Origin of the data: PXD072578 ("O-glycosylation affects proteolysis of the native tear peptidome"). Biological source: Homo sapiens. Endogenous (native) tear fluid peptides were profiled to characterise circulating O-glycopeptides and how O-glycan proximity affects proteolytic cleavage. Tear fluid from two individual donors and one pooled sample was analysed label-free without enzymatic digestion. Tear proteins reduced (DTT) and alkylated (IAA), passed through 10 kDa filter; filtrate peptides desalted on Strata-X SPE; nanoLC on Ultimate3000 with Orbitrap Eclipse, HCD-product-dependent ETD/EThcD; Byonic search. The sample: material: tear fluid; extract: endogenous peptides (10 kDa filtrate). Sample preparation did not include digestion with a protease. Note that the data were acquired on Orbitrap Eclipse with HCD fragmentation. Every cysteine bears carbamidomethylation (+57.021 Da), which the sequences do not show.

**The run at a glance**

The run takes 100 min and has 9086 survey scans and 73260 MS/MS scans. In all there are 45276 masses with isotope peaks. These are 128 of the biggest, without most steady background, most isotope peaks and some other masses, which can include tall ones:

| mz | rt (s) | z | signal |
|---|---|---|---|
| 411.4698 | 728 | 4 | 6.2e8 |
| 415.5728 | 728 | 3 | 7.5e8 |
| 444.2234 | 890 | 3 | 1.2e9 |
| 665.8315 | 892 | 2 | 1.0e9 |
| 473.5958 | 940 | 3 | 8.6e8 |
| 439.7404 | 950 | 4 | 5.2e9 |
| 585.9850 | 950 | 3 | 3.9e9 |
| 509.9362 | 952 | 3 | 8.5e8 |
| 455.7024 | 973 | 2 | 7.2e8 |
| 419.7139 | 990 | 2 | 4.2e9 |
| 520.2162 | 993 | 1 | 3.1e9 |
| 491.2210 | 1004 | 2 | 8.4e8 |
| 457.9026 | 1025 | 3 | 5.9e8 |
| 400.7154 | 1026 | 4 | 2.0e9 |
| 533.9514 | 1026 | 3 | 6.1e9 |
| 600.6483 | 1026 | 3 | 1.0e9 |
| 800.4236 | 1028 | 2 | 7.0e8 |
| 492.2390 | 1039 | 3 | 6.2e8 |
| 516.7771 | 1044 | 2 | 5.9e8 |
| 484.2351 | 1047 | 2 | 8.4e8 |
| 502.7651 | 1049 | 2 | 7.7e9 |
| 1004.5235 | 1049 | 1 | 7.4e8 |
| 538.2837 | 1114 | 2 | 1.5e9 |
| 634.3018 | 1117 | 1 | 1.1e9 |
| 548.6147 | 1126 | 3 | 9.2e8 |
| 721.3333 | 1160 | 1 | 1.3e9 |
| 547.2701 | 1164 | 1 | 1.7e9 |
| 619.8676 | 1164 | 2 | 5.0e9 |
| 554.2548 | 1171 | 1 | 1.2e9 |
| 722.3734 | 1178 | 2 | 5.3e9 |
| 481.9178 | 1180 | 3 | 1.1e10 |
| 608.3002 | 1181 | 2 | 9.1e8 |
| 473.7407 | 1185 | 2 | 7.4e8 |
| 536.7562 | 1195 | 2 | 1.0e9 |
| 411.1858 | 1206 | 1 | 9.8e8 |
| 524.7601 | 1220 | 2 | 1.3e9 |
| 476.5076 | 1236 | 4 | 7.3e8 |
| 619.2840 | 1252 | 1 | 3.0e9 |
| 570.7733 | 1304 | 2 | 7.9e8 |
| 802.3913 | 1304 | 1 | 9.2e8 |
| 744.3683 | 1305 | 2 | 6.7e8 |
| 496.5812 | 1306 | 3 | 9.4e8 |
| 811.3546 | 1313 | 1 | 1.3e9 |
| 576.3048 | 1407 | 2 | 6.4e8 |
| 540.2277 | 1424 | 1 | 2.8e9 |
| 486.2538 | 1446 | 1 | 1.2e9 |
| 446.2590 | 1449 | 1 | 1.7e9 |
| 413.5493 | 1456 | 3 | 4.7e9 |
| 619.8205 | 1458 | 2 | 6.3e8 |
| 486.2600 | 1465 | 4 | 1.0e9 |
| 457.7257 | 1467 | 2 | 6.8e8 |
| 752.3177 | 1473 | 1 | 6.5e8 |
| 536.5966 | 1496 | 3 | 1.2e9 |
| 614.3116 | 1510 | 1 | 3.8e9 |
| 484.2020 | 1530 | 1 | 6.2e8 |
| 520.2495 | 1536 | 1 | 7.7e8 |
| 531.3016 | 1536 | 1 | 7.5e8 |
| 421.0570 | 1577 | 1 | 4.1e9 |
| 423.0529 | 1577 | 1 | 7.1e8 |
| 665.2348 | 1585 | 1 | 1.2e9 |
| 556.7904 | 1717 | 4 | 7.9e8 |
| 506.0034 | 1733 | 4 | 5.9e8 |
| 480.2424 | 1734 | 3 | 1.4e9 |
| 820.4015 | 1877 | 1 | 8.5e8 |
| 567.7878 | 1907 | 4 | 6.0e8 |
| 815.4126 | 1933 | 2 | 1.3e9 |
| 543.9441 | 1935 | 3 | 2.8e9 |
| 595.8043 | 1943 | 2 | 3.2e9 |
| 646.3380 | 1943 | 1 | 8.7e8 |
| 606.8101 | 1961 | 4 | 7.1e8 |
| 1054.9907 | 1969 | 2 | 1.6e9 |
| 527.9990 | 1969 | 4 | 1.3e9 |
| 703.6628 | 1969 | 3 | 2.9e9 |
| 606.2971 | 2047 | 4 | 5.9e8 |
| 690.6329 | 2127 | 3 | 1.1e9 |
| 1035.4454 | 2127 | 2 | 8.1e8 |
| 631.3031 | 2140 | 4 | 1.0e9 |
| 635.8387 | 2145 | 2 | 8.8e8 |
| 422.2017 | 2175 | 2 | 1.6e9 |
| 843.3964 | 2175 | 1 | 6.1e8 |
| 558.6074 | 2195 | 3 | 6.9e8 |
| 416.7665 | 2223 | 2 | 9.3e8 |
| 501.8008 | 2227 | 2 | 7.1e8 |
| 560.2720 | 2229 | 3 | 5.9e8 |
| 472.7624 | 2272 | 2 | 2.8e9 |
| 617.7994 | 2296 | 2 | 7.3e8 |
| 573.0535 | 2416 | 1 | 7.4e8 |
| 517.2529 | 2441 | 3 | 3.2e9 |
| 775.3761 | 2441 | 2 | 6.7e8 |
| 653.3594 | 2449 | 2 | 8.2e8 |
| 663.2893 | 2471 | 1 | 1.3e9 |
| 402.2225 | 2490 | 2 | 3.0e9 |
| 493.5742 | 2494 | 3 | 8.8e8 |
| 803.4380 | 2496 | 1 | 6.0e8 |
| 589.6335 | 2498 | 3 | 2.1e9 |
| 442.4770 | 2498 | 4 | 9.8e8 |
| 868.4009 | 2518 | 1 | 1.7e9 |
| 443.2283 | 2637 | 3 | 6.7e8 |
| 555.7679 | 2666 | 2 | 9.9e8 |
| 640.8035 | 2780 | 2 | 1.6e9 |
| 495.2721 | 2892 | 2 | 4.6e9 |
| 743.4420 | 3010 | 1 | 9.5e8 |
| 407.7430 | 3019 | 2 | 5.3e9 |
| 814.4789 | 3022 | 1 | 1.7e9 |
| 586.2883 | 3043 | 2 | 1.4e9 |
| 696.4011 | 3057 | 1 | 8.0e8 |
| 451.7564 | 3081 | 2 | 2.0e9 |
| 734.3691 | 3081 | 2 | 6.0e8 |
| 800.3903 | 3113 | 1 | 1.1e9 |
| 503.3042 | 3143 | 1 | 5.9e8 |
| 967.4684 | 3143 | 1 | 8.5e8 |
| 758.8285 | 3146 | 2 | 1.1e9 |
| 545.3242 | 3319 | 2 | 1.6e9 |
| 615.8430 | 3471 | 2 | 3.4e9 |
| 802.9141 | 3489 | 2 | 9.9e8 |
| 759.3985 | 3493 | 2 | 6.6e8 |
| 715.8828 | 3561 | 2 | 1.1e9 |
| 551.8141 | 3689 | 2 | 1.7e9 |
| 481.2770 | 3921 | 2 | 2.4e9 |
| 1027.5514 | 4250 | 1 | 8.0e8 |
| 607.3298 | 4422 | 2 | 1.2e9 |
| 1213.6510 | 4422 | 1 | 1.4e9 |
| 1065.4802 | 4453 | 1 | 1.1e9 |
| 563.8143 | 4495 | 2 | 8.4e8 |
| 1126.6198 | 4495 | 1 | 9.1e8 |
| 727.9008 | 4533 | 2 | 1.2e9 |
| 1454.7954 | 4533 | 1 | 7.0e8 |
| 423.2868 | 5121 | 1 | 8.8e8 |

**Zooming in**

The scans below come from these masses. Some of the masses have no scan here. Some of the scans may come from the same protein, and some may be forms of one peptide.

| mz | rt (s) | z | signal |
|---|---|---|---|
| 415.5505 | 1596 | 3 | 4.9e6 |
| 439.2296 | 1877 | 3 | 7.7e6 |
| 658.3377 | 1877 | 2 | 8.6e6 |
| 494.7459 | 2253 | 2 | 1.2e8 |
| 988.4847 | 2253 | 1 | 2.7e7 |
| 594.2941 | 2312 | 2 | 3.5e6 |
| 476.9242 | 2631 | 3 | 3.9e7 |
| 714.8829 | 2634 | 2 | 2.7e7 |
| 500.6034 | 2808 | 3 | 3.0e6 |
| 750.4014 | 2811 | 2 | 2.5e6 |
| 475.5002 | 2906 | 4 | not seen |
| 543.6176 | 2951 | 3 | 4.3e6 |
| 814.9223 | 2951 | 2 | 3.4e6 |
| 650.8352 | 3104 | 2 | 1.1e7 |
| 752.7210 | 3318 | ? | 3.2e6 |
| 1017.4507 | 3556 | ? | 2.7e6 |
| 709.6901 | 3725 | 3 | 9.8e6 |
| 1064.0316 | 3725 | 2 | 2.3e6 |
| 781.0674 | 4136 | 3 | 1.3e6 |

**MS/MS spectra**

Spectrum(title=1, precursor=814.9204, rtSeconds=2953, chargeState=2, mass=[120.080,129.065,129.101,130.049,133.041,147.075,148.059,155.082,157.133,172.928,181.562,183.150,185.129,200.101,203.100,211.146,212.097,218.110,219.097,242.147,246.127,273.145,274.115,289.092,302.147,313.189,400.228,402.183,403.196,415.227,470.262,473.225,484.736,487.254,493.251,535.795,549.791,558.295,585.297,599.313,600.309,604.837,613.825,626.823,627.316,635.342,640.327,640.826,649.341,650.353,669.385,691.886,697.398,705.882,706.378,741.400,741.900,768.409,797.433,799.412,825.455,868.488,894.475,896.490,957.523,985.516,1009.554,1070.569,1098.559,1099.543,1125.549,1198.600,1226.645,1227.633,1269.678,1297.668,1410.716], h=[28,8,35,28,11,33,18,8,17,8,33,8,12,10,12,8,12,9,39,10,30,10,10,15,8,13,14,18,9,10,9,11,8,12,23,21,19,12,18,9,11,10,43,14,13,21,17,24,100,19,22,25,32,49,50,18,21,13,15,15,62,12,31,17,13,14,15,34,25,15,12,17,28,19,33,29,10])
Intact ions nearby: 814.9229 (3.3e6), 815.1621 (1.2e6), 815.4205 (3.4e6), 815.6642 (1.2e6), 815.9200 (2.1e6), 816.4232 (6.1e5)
What it could be:
#1 KRDSPIQCIQAIAE	0.99
From: Lactotransferrin (LTF, P02788)
Peak assignments: 649.341 (b11(2+)), 825.455 (b7), 706.378 (b12(2+) M+1), 705.882 (b12(2+)), 613.825 (b10(2+)), 219.097 (y2), 1269.678 (a11), 697.398 (b6), 1297.668 (b11), 130.049 (y1-H2O), 1226.645 (b10), 1098.559 (b9), 640.826 (b11-NH3(2+)), 493.251 (b8(2+)), 741.900 (b13(2+) M+1), 549.791 (b9(2+)), 741.400 (b13(2+)), 148.059 (y1), 402.183 (internal IQC), 640.327 (b11-H2O(2+)), 400.228 (b3), 313.189 (internal IQA), 487.254 (b4), 1125.549 (y10-NH3), 133.041 (imm. C(cam)), 484.736 (b8-NH3(2+))

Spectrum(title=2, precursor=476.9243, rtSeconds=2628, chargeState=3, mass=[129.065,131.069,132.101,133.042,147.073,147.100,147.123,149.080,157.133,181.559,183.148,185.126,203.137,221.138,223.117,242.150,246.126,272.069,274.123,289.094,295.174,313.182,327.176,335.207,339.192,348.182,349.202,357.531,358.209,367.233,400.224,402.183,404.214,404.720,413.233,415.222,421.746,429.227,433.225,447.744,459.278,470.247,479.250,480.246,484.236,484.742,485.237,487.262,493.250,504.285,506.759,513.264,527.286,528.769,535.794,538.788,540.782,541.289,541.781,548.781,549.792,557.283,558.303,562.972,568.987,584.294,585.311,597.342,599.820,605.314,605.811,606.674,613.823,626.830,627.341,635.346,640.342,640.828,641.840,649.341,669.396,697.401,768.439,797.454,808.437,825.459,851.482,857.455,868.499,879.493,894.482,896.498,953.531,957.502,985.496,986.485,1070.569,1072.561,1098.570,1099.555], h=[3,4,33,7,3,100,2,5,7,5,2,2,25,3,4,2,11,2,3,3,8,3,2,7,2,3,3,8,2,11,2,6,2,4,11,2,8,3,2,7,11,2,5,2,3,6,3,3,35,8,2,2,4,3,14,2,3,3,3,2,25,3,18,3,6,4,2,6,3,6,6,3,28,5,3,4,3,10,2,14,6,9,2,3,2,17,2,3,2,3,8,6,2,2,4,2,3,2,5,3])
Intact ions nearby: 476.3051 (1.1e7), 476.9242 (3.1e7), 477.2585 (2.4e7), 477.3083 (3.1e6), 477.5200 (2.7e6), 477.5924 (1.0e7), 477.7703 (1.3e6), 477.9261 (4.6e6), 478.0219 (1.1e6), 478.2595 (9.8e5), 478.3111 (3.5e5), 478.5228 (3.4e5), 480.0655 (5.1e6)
Against scan 1, this peptide measures about 200.08 Da lighter. Recurring here: scan 1's b4, b6, b7, b8(2+), b9, b9(2+), b10(2+) and b11(2+).
What it could be:
#1 KRDSPIQCIQAI	0.99
From: Lactotransferrin (LTF, P02788)
Peak assignments: 493.250 (b8(2+)), 132.101 (y1), 613.823 (b10(2+)), 203.137 (y2), 549.792 (b9(2+)), 825.459 (b7), 649.341 (b11(2+)), 413.233 (b7(2+)), 640.828 (b11-NH3(2+)), 697.401 (b6), 133.042 (imm. C(cam)), 605.811 (b10-NH3(2+) M+1), 484.742 (b8-NH3(2+)), 605.314 (b10-NH3(2+)), 402.183 (internal IQC), 1098.570 (b9), 404.720 (b7-NH3(2+)), 985.496 (b8), 541.289 (b9-H2O(2+) M+1), 484.236 (b8-H2O(2+)), 487.262 (b4), 640.342 (b11-H2O(2+)), 540.782 (b9-H2O(2+)), 349.202 (b6(2+)), 400.224 (b3), 641.840 (y11-H2O(2+)), 808.437 (b7-NH3)

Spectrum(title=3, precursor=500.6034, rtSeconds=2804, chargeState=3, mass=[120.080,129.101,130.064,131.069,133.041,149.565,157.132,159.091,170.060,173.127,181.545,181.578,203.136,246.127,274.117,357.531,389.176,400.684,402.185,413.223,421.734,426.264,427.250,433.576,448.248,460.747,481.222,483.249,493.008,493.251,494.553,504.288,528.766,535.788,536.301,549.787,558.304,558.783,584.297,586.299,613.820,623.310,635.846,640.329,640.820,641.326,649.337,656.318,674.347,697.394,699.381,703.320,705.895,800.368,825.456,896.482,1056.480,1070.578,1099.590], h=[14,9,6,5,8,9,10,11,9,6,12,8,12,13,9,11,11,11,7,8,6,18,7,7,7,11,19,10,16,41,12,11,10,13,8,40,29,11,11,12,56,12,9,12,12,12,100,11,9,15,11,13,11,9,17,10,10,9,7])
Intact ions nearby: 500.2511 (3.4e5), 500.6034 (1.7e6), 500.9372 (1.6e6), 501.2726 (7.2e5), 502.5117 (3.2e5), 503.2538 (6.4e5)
Compared with scan 2, this peptide measures about 71.04 Da heavier. Recurring here: that scan's b6, b7, b8(2+), b9(2+), b10(2+) and b11(2+). Moved by the same mass: that scan's y1 to 203.136 (y2 here).
What it could be:
#1 KRDSPIQCIQAIA	0.99
From: Lactotransferrin (LTF, P02788)
Peak assignments: 649.337 (b11(2+)), 613.820 (b10(2+)), 493.251 (b8(2+)), 549.787 (b9(2+)), 825.456 (b7), 697.394 (b6), 641.326 (b11-NH3(2+) M+1), 640.820 (b11-NH3(2+)), 203.136 (y2), 640.329 (b11-H2O(2+)), 133.041 (imm. C(cam))

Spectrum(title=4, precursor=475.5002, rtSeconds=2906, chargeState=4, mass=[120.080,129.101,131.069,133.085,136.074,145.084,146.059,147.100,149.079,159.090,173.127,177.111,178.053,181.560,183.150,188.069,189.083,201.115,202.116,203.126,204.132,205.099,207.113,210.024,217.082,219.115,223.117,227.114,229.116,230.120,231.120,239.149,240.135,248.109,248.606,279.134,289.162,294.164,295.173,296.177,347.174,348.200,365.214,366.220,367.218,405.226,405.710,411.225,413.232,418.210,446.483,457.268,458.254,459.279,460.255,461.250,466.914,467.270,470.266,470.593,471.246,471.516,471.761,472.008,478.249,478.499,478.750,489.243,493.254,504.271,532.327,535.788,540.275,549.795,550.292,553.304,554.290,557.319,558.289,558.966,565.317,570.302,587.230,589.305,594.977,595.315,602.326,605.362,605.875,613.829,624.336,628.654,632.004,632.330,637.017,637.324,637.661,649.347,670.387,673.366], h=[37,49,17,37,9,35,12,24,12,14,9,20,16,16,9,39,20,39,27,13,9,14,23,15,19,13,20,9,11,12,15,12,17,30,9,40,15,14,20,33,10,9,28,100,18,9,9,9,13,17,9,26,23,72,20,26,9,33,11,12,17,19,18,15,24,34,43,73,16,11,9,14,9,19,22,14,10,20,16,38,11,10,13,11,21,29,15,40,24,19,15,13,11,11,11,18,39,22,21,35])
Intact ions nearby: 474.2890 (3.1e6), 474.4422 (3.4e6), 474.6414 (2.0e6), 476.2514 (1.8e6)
Against scan 1, the neutral mass is about 270.15 Da heavier. Recurring here: that scan's b8(2+), b9(2+), b10(2+) and b11(2+). Moved by the same mass: scan 1's y1 to 418.210 (y3 here), y2 to 489.243 (y4 here).
What it could be:
#1 KRDSPIQCIQAIAENR	0.90
From: Lactotransferrin (LTF, P02788)
Peak assignments: 489.243 (y4), 145.084 (y2(2+)), 673.366 (y6), 550.292 (b9(2+) M+1), 649.347 (b11(2+)), 549.795 (b9(2+)), 613.829 (b10(2+)), 471.246 (precursor-NH3(4+)), 418.210 (y3), 493.254 (b8(2+)), 289.162 (y2), 602.326 (y5), 413.232 (b7(2+))

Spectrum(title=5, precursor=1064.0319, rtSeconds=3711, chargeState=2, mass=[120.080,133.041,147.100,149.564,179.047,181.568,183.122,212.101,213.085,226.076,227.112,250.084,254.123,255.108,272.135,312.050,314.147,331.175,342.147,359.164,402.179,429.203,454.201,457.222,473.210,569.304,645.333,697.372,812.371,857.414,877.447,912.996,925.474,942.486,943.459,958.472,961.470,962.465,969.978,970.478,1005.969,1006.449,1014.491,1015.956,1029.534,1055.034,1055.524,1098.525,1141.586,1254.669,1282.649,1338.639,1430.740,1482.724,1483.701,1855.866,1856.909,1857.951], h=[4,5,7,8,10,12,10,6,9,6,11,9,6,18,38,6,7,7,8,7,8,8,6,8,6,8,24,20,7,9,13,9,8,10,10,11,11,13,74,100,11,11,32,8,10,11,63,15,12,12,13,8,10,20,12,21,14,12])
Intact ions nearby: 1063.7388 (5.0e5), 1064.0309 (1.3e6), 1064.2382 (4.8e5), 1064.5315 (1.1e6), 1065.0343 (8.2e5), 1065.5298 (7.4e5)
What it could be:
#1 RDSPIQCIQAIAENRADAV	0.99
From: Lactotransferrin (LTF, P02788)
Peak assignments: 970.478 (b8), 969.978 (b17(2+)), 1055.524 (precursor-NH3(2+)), 272.135 (b2), 645.333 (y6), 697.372 (b6), 1482.724 (b13), 255.108 (b2-NH3), 1098.525 (b9), 1282.649 (b11), 1254.669 (a11), 961.470 (b17-NH3(2+)), 1055.034 (precursor-H2O(2+)), 942.486 (a8), 1029.534 (y10), 569.304 (b5), 342.147 (b3-NH3), 402.179 (internal IQC), 359.164 (b3), 331.175 (a3), 254.123 (b2-H2O)

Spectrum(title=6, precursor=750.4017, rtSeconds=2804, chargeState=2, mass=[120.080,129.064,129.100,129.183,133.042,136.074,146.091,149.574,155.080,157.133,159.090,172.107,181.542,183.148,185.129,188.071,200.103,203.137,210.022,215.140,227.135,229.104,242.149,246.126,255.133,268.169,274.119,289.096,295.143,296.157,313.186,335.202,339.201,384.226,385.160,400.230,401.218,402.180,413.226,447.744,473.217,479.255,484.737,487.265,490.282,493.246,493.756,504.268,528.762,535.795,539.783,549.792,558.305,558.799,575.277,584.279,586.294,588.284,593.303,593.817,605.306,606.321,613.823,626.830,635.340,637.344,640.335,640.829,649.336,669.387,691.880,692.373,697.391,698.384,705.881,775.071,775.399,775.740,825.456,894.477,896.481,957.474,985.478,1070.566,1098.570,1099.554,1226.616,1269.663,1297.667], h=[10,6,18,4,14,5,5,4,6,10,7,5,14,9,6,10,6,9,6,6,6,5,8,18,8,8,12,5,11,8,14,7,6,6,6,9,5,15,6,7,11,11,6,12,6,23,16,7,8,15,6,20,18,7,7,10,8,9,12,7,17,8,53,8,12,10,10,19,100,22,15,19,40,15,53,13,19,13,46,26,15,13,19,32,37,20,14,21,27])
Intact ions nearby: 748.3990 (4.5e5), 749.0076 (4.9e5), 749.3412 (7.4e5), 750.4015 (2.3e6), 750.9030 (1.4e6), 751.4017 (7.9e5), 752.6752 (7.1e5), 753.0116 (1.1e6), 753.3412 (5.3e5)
Same neutral mass as scan 3, in a different charge state and at about the same time. Recurring here: that scan's b6, b7, b8(2+), b9(2+), b10(2+), b11(2+) and y2.
What it could be:
#1 KRDSPIQCIQAIA	0.99
From: Lactotransferrin (LTF, P02788)
Peak assignments: 649.336 (b11(2+)), 613.823 (b10(2+)), 705.881 (b12(2+)), 825.456 (b7), 697.391 (b6), 1098.570 (b9), 1297.667 (b11), 493.246 (b8(2+)), 1269.663 (a11), 549.792 (b9(2+)), 640.829 (b11-NH3(2+)), 985.478 (b8), 605.306 (b10-NH3(2+)), 402.180 (internal IQC), 1226.616 (b10), 313.186 (internal IQA), 133.042 (imm. C(cam)), 487.265 (b4), 473.217 (internal CIQA), 640.335 (b11-H2O(2+)), 400.230 (b3), 203.137 (y2), 242.149 (internal IQ), 339.201 (internal PIQ), 413.226 (b7(2+)), 484.737 (b8-NH3(2+)), 185.129 (y2-H2O), 384.226 (y4-H2O), 200.103 (internal QA), 289.096 (internal QC), 172.107 (internal QA-CO)

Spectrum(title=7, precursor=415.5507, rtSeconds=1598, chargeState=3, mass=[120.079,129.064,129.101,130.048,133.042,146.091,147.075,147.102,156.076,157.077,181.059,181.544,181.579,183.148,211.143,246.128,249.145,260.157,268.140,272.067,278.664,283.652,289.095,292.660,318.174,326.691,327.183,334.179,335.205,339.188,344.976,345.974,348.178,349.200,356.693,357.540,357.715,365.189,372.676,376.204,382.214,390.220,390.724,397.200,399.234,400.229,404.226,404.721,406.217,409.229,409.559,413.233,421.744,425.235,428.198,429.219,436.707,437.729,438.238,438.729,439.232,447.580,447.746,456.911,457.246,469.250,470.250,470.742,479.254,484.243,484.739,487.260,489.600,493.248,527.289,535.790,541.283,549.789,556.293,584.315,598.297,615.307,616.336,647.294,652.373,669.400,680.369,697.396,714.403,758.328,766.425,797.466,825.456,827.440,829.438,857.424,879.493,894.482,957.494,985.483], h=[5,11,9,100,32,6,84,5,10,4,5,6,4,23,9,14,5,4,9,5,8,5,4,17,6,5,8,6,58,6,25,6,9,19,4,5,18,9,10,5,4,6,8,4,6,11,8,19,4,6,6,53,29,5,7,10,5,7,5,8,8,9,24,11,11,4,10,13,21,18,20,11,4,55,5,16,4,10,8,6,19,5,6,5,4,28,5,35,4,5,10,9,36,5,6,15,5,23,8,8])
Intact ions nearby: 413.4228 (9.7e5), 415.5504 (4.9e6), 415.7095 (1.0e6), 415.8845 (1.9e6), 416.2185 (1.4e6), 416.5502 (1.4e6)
Relative to scan 2, the neutral mass is about 184.12 Da lighter. The peaks in common include scan 2's b4, b6, b6(2+), b7, b7(2+), b8, b8(2+) and b9(2+).
What it could be:
#1 KRDSPIQCIQ	0.99
From: Lactotransferrin (LTF, P02788)
Peak assignments: 130.048 (y1-NH3), 147.075 (y1), 493.248 (b8(2+)), 413.233 (b7(2+)), 825.456 (b7), 697.396 (b6), 133.042 (imm. C(cam)), 669.400 (a6), 183.148 (internal PI-CO), 484.739 (b8-NH3(2+)), 349.200 (b6(2+)), 404.721 (b7-NH3(2+)), 484.243 (b8-H2O(2+)), 292.660 (b5(2+)), 487.260 (b4), 400.229 (b3), 129.064 (y1-H2O), 549.789 (b9(2+)), 211.143 (internal PI), 957.494 (a8), 985.483 (b8), 404.226 (b7-H2O(2+)), 584.315 (b5), 680.369 (b6-NH3), 283.652 (b5-H2O(2+)), 541.283 (b9-NH3(2+)), 289.095 (internal QC), 469.250 (b4-H2O), 382.214 (b3-H2O), 260.157 (y2)

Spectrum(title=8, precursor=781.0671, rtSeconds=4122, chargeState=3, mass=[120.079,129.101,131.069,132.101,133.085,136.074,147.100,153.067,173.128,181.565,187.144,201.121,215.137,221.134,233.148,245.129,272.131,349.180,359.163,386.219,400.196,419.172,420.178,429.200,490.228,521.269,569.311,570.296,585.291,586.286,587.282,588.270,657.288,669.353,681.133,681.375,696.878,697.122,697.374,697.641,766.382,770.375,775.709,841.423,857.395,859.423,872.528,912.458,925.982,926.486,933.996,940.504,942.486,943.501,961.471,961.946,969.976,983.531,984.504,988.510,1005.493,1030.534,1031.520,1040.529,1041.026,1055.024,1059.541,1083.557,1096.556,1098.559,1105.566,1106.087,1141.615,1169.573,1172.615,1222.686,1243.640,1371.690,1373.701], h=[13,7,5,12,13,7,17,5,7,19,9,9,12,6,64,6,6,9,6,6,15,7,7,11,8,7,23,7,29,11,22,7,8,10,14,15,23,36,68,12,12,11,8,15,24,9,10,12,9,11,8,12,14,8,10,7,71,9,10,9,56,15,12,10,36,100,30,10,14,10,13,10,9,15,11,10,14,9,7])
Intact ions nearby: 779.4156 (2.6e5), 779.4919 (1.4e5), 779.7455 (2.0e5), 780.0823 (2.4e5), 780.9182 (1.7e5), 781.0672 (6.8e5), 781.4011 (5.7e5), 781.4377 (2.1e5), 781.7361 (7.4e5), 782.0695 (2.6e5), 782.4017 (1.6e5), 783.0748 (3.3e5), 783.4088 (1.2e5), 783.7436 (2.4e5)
Against scan 5, this peptide measures about 214.13 Da heavier. Shared peaks include scan 5's b2, b3, b5, b6 and b17(2+). Moved by the same mass: that scan's y10 to 1243.640 (y12 here).
What it could be:
#1 RDSPIQCIQAIAENRADAVTL	0.99
From: Lactotransferrin (LTF, P02788)
Peak assignments: 1055.024 (b19(2+)), 969.976 (b17(2+)), 697.374 (b6), 233.148 (y2), 1005.493 (b18(2+)), 1059.541 (y10), 585.291 (b10(2+)), 857.395 (b7), 569.311 (b5), 1169.573 (b10), 400.196 (internal ENR), 1096.556 (b20-H2O(2+)), 1243.640 (y12), 1105.566 (b20(2+)), 912.458 (b16(2+)), 215.137 (y2-H2O), 132.101 (y1), 429.200 (b7(2+)), 1172.615 (y11), 961.471 (b17-NH3(2+)), 988.510 (y9), 349.180 (b6(2+)), 943.501 (y17(2+)), 521.269 (y10-H2O(2+)), 359.163 (b3), 272.131 (b2)

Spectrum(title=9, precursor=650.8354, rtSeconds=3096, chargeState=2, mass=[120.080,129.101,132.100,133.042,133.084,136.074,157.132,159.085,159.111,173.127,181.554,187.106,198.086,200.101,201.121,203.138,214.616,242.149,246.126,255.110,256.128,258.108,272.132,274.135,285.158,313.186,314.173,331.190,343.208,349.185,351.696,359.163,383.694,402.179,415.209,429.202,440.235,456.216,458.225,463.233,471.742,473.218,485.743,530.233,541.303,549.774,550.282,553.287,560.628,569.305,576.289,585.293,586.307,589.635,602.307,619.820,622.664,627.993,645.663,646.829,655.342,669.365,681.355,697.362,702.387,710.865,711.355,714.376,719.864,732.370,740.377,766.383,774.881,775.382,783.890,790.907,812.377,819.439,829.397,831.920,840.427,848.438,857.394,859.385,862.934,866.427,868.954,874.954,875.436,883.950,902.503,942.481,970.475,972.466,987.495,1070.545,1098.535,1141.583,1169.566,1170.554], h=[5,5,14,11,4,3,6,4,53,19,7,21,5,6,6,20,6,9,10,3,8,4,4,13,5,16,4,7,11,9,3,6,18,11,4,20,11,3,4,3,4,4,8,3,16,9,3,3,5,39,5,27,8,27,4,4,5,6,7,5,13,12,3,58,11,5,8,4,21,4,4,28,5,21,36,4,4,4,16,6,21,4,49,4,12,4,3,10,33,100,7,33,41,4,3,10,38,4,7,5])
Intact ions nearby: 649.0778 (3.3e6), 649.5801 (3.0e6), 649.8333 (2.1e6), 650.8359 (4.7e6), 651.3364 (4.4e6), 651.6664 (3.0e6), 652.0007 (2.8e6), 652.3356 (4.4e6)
Against scan 2, this peptide measures about 128.09 Da lighter. Recurring here: scan 2's y1 and y2. Shifted by that mass, divided by the ion's charge: that scan's b3 to 272.132 (b2 here), b4 to 359.163 (b3 here), b6 to 569.305 (b5 here), b6(2+) to 285.158 (b5(2+) here), b7 to 697.362 (b6 here).
What it could be:
#1 RDSPIQCIQAI	0.99
From: Lactotransferrin (LTF, P02788)
Peak assignments: 697.362 (b6), 857.394 (b7), 970.475 (b8), 569.305 (b5), 1098.535 (b9), 942.481 (a8), 585.293 (b10(2+)), 429.202 (b7(2+)), 203.138 (y2), 313.186 (y3-H2O), 829.397 (a7), 132.100 (y1), 669.365 (a6), 402.179 (internal IQC), 133.042 (imm. C(cam)), 1070.545 (a9), 349.185 (b6(2+)), 549.774 (b9(2+)), 485.743 (b8(2+)), 1169.566 (b10), 359.163 (b3), 576.289 (b10-H2O(2+)), 285.158 (b5(2+)), 272.132 (b2), 1141.583 (a10), 314.173 (y3-NH3), 473.218 (internal CIQA), 732.370 (y6), 740.377 (internal PIQCIQ), 255.110 (b2-NH3), 456.216 (b4)

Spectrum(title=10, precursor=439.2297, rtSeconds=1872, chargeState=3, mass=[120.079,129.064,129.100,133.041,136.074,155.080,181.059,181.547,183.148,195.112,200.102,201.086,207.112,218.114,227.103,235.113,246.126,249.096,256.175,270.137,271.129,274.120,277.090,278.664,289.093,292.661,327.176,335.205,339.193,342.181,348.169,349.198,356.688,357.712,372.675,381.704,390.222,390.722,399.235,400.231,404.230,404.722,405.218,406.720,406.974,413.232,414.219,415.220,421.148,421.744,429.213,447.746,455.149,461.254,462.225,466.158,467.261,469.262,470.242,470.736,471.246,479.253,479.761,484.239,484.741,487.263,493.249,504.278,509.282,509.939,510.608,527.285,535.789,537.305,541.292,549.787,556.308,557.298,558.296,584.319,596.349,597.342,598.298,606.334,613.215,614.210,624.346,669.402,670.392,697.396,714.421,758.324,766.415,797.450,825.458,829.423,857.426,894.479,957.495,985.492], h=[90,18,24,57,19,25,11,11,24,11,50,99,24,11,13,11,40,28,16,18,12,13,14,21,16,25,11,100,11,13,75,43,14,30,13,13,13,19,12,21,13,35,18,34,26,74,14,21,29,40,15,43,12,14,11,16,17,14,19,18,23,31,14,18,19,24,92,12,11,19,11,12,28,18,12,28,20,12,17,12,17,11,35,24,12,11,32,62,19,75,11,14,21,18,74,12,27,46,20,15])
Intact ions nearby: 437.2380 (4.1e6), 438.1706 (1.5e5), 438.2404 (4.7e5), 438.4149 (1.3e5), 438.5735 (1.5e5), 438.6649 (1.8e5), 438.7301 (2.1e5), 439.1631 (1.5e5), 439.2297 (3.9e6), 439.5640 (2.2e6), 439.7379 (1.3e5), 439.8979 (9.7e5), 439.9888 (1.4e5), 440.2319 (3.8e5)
Compared with scan 7, the neutral mass is about 71.04 Da heavier. Shared peaks include that scan's b5(2+), b6, b6(2+), b7, b7(2+), b8, b8(2+) and b9(2+). Shifted by that mass: that scan's y1 to 218.114 (y2 here).
What it could be:
#1 KRDSPIQCIQA	0.99
From: Lactotransferrin (LTF, P02788)
Peak assignments: 201.086 (y2-NH3), 493.249 (b8(2+)), 697.396 (b6), 413.232 (b7(2+)), 825.458 (b7), 669.402 (a6), 133.041 (imm. C(cam)), 200.102 (y2-H2O), 349.198 (b6(2+)), 404.722 (b7-NH3(2+)), 549.787 (b9(2+)), 292.661 (b5(2+)), 487.263 (b4), 400.231 (b3), 957.495 (a8), 470.242 (b4-NH3), 484.741 (b8-NH3(2+)), 484.239 (b8-H2O(2+)), 985.492 (b8), 404.230 (b7-H2O(2+)), 584.319 (b5), 829.423 (y7), 218.114 (y2)

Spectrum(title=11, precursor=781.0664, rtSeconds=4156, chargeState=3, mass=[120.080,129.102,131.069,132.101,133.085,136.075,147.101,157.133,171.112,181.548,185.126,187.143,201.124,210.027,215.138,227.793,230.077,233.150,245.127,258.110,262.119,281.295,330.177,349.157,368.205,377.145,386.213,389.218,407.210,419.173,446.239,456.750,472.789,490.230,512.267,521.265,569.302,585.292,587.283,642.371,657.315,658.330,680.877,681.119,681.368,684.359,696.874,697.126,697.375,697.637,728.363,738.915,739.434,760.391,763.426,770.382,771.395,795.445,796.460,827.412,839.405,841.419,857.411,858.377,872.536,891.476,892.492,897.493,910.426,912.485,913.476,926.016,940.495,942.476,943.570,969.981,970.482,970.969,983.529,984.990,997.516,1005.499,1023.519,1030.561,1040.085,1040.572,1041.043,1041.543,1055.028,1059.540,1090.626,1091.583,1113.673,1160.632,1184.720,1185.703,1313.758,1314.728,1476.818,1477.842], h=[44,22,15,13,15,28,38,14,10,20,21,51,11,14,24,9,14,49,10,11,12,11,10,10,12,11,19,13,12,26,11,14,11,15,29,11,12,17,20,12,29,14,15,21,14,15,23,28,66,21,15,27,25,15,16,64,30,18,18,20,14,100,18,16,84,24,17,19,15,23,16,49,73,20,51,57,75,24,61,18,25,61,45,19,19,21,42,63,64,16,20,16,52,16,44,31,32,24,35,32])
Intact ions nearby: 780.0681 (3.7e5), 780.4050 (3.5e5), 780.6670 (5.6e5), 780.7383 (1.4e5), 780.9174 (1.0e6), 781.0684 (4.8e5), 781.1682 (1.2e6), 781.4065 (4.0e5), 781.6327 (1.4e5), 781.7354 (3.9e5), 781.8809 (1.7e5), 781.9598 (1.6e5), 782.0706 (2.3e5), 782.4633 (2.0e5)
Same precursor as scan 8. The peaks in common include scan 8's b7, b10(2+), b17(2+), b18(2+), b19(2+), y1, y2 and y10.
What it could be:
#1 RDSPIQCIQAIAENRADAVTL	0.98
From: Lactotransferrin (LTF, P02788)
Peak assignments: 970.482 (b8), 697.375 (b6), 1055.028 (b19(2+)), 1041.543 (y10-H2O), 1005.499 (b18(2+)), 969.981 (b17(2+)), 233.150 (y2), 215.138 (y2-H2O), 857.411 (b7), 585.292 (b10(2+)), 1059.540 (y10), 132.101 (y1), 569.302 (b5), 521.265 (y10-H2O(2+)), 258.110 (internal ADA)

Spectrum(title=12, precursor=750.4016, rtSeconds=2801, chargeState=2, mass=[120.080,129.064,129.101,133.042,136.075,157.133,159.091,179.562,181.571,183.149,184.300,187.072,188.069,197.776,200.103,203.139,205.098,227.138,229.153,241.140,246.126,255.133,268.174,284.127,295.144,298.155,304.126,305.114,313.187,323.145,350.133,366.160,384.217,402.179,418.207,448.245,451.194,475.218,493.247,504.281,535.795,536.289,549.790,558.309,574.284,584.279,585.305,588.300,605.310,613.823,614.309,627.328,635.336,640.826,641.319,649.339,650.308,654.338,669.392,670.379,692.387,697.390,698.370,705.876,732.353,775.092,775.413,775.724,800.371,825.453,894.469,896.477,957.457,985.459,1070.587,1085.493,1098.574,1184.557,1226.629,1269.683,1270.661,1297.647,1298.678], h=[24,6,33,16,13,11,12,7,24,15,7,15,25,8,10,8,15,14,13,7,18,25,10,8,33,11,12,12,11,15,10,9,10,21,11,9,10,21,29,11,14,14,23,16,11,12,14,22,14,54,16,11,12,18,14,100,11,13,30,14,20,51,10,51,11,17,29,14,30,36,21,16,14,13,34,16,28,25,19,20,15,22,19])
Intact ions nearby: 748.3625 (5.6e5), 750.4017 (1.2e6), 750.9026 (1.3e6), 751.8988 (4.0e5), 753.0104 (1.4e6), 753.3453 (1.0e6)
Same precursor as scan 6 and at about the same time. The peaks in common include that scan's b9, b9(2+), b10, b10(2+), b11, b11(2+), b12(2+) and y2.
What it could be:
#1 KRDSPIQCIQAIA	0.99
From: Lactotransferrin (LTF, P02788)
Peak assignments: 649.339 (b11(2+)), 613.823 (b10(2+)), 705.876 (b12(2+)), 697.390 (b6), 825.453 (b7), 493.247 (b8(2+)), 1098.574 (b9), 549.790 (b9(2+)), 1297.647 (b11), 402.179 (internal IQC), 1226.629 (b10), 640.826 (b11-NH3(2+)), 133.042 (imm. C(cam)), 605.310 (b10-NH3(2+)), 313.187 (internal IQA), 268.174 (b2-NH3), 203.139 (y2)

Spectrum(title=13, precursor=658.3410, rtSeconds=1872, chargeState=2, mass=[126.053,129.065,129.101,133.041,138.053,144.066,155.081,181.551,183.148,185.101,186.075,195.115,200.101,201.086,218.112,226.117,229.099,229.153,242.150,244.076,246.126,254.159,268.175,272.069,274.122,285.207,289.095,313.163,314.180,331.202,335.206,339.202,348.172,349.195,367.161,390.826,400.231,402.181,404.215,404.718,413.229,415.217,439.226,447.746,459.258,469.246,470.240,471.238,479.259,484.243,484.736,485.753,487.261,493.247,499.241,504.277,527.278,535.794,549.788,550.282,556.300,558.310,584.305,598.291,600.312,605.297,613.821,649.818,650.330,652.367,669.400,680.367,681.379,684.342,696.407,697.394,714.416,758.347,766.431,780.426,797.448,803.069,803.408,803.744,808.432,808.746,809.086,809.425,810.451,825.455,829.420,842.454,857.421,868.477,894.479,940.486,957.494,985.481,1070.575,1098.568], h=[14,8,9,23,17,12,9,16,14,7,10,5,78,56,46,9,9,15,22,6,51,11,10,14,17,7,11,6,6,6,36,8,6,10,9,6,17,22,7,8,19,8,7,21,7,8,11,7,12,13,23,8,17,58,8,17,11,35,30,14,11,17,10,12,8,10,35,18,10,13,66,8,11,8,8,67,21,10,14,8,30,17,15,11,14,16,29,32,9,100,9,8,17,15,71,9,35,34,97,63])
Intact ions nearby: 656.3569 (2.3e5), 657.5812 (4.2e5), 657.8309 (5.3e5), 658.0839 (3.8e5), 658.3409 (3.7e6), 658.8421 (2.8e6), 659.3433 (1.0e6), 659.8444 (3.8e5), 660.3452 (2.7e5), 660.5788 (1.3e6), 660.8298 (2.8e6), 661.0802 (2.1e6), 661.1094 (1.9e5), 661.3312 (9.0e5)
Same neutral mass as scan 10, at another charge and at about the same time. Recurring here: that scan's b6, b7, b7(2+), b8, b8(2+), b9(2+), y2 and y7.
What it could be:
#1 KRDSPIQCIQA	0.99
From: Lactotransferrin (LTF, P02788)
Peak assignments: 825.455 (b7), 1070.575 (a9), 200.101 (y2-H2O), 697.394 (b6), 669.400 (a6), 1098.568 (b9), 493.247 (b8(2+)), 201.086 (y2-NH3), 218.112 (y2), 613.821 (b10(2+)), 957.494 (a8), 985.481 (b8), 549.788 (b9(2+)), 484.736 (b8-NH3(2+)), 133.041 (imm. C(cam)), 402.181 (internal IQC), 413.229 (b7(2+)), 649.818 (precursor-NH3(2+)), 487.261 (b4), 400.231 (b3), 808.432 (b7-NH3), 484.243 (b8-H2O(2+)), 470.240 (b4-NH3), 605.297 (b10-NH3(2+)), 268.175 (b2-NH3), 584.305 (b5), 829.420 (y7), 469.246 (b4-H2O), 339.202 (internal PIQ), 680.367 (b6-NH3), 404.718 (b7-NH3(2+)), 285.207 (b2), 331.202 (y3)

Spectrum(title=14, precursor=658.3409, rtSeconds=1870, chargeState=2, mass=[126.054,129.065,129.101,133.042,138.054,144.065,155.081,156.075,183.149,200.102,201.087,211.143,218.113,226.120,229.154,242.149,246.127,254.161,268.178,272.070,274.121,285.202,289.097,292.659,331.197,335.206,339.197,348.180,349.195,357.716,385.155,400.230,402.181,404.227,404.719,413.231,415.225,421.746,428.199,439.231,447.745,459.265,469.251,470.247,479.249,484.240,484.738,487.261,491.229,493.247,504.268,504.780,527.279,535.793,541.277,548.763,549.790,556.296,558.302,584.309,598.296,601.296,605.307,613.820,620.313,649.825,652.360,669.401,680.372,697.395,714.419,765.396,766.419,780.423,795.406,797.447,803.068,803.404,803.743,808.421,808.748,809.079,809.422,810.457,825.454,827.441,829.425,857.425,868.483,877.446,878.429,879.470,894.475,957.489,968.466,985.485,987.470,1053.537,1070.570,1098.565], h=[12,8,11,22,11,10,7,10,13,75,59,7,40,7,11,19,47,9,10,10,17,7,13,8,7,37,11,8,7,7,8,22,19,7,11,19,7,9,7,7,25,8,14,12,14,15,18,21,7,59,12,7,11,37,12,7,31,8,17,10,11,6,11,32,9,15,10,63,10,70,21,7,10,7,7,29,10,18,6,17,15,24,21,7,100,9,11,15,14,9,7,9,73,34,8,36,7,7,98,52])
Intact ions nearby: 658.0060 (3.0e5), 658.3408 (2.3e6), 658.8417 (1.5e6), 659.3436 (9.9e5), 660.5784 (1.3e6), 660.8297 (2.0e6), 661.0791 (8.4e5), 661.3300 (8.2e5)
Same neutral mass as scan 10, at another charge and at about the same time. Shared peaks include scan 10's b6, b7, b7(2+), b8, b8(2+), b9(2+), y2 and y7.
What it could be:
#1 KRDSPIQCIQA	0.99
From: Lactotransferrin (LTF, P02788)
Peak assignments: 825.454 (b7), 1070.570 (a9), 200.102 (y2-H2O), 697.395 (b6), 669.401 (a6), 493.247 (b8(2+)), 201.087 (y2-NH3), 1098.565 (b9), 218.113 (y2), 985.485 (b8), 957.489 (a8), 613.820 (b10(2+)), 549.790 (b9(2+)), 400.230 (b3), 133.042 (imm. C(cam)), 487.261 (b4), 413.231 (b7(2+)), 402.181 (internal IQC), 484.738 (b8-NH3(2+)), 808.421 (b7-NH3), 649.825 (precursor-NH3(2+)), 484.240 (b8-H2O(2+)), 469.251 (b4-H2O), 541.277 (b9-NH3(2+)), 404.719 (b7-NH3(2+)), 829.425 (y7), 605.307 (b10-NH3(2+)), 584.309 (b5), 268.178 (b2-NH3), 680.372 (b6-NH3), 459.265 (a4), 292.659 (b5(2+)), 968.466 (b8-NH3), 491.229 (y4), 331.197 (y3), 404.227 (b7-H2O(2+)), 285.202 (b2)

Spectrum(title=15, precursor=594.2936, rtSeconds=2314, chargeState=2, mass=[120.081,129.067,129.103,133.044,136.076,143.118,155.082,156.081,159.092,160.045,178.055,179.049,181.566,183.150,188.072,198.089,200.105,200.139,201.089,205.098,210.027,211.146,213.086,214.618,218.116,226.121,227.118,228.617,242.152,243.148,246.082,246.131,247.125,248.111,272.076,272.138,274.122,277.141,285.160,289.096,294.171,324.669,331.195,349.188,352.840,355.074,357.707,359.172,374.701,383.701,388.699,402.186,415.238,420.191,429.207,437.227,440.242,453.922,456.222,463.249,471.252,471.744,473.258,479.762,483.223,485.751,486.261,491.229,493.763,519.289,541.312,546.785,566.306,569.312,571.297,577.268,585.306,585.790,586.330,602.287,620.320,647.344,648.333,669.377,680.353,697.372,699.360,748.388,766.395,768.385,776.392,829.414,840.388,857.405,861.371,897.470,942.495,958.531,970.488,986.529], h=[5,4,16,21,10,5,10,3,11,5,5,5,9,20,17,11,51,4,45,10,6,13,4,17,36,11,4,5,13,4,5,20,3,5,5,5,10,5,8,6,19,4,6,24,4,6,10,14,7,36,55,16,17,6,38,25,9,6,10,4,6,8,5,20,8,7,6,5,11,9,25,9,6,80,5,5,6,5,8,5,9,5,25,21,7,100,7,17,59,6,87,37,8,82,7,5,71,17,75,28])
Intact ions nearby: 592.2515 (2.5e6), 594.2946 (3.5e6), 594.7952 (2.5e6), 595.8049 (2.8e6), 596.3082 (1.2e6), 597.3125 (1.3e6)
Relative to scan 9, this peptide measures about 113.08 Da lighter. Shared peaks include that scan's b5, b5(2+), b6, b6(2+), b7, b7(2+), b8 and b8(2+).
What it could be:
#1 RDSPIQCIQA	0.99
From: Lactotransferrin (LTF, P02788)
Peak assignments: 697.372 (b6), 857.405 (b7), 569.312 (b5), 970.488 (b8), 942.495 (a8), 200.105 (y2-H2O), 201.089 (y2-NH3), 429.207 (b7(2+)), 218.116 (y2), 541.312 (a5), 349.188 (b6(2+)), 133.044 (imm. C(cam)), 669.377 (a6), 402.186 (internal IQC), 359.172 (b3), 456.222 (b4), 285.160 (b5(2+)), 840.388 (b7-NH3), 680.353 (b6-NH3), 485.751 (b8(2+)), 420.191 (b7-H2O(2+)), 331.195 (y3), 585.306 (precursor-H2O(2+)), 272.138 (b2), 491.229 (y4), 585.790 (precursor-NH3(2+))

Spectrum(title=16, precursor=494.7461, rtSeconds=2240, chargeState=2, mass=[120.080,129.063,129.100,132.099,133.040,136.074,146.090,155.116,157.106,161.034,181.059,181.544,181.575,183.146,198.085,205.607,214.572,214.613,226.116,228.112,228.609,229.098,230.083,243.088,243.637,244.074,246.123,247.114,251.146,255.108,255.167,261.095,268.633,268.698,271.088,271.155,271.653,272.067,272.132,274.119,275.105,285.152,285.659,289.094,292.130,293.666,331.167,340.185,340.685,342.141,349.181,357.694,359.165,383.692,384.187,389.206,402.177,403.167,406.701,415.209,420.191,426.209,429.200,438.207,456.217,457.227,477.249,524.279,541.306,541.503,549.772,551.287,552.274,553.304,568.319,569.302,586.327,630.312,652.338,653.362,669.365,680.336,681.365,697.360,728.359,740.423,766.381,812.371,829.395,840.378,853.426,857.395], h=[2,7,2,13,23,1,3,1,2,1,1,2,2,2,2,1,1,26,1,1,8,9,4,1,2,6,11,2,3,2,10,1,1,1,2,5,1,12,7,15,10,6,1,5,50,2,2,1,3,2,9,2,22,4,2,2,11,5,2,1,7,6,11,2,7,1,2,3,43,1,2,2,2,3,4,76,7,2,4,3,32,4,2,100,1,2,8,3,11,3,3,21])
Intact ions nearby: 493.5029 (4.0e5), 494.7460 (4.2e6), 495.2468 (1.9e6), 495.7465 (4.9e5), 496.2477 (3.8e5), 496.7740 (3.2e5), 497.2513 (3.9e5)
Compared with scan 15, this peptide measures about 199.09 Da lighter. The peaks in common include scan 15's b3, b4, b5, b5(2+), b6, b6(2+), b7 and b7(2+). Moved by the same mass: that scan's y3 to 132.099 (y1 here), y4 to 292.130 (y2 here).
What it could be:
#1 RDSPIQCI	0.99
From: Lactotransferrin (LTF, P02788)
Peak assignments: 697.360 (b6), 569.302 (b5), 292.130 (y2), 541.306 (a5), 669.365 (a6), 359.165 (b3), 857.395 (b7), 274.119 (y2-H2O), 132.099 (y1), 429.200 (b7(2+)), 402.177 (y3-H2O), 829.395 (a7), 349.181 (b6(2+)), 228.609 (b4(2+)), 272.132 (b2), 456.217 (b4), 420.191 (y3), 285.152 (b5(2+)), 289.094 (internal QC), 403.167 (y3-NH3), 680.336 (b6-NH3), 840.378 (b7-NH3), 255.108 (b2-NH3), 331.167 (a3), 342.141 (b3-NH3), 630.312 (y5), 551.287 (b5-H2O), 552.274 (b5-NH3), 438.207 (b4-H2O), 340.185 (b6-H2O(2+))

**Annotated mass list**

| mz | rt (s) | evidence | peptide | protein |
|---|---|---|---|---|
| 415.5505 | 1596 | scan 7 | KRDSPIQCIQ | LTF |
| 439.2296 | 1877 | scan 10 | KRDSPIQCIQA | LTF |
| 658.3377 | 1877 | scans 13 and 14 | KRDSPIQCIQA | LTF |
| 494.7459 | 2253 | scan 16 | RDSPIQCI | LTF |
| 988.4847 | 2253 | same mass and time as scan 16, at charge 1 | RDSPIQCI | LTF |
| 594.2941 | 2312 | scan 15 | RDSPIQCIQA | LTF |
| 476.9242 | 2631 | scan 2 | KRDSPIQCIQAI | LTF |
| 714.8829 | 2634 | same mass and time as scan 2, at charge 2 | KRDSPIQCIQAI | LTF |
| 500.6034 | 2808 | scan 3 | KRDSPIQCIQAIA | LTF |
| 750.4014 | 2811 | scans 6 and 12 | KRDSPIQCIQAIA | LTF |
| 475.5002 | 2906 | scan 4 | KRDSPIQCIQAIAENR | LTF |
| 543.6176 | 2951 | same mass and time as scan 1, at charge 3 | KRDSPIQCIQAIAE | LTF |
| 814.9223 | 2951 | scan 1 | KRDSPIQCIQAIAE | LTF |
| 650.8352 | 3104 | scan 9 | RDSPIQCIQAI | LTF |
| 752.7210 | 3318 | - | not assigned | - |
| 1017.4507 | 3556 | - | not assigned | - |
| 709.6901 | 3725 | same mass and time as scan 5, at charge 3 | RDSPIQCIQAIAENRADAV | LTF |
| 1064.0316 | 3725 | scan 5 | RDSPIQCIQAIAENRADAV | LTF |
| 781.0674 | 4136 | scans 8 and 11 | RDSPIQCIQAIAENRADAVTL | LTF |

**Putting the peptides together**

- Scans 1, 2, 3, 4, 5, 6, 7, 8, 9, 10, 11, 12, 13, 14, 15 and 16: 11 peptides of Lactotransferrin (LTF, P02788). These scans cover residues 57-78 of its 710 residues.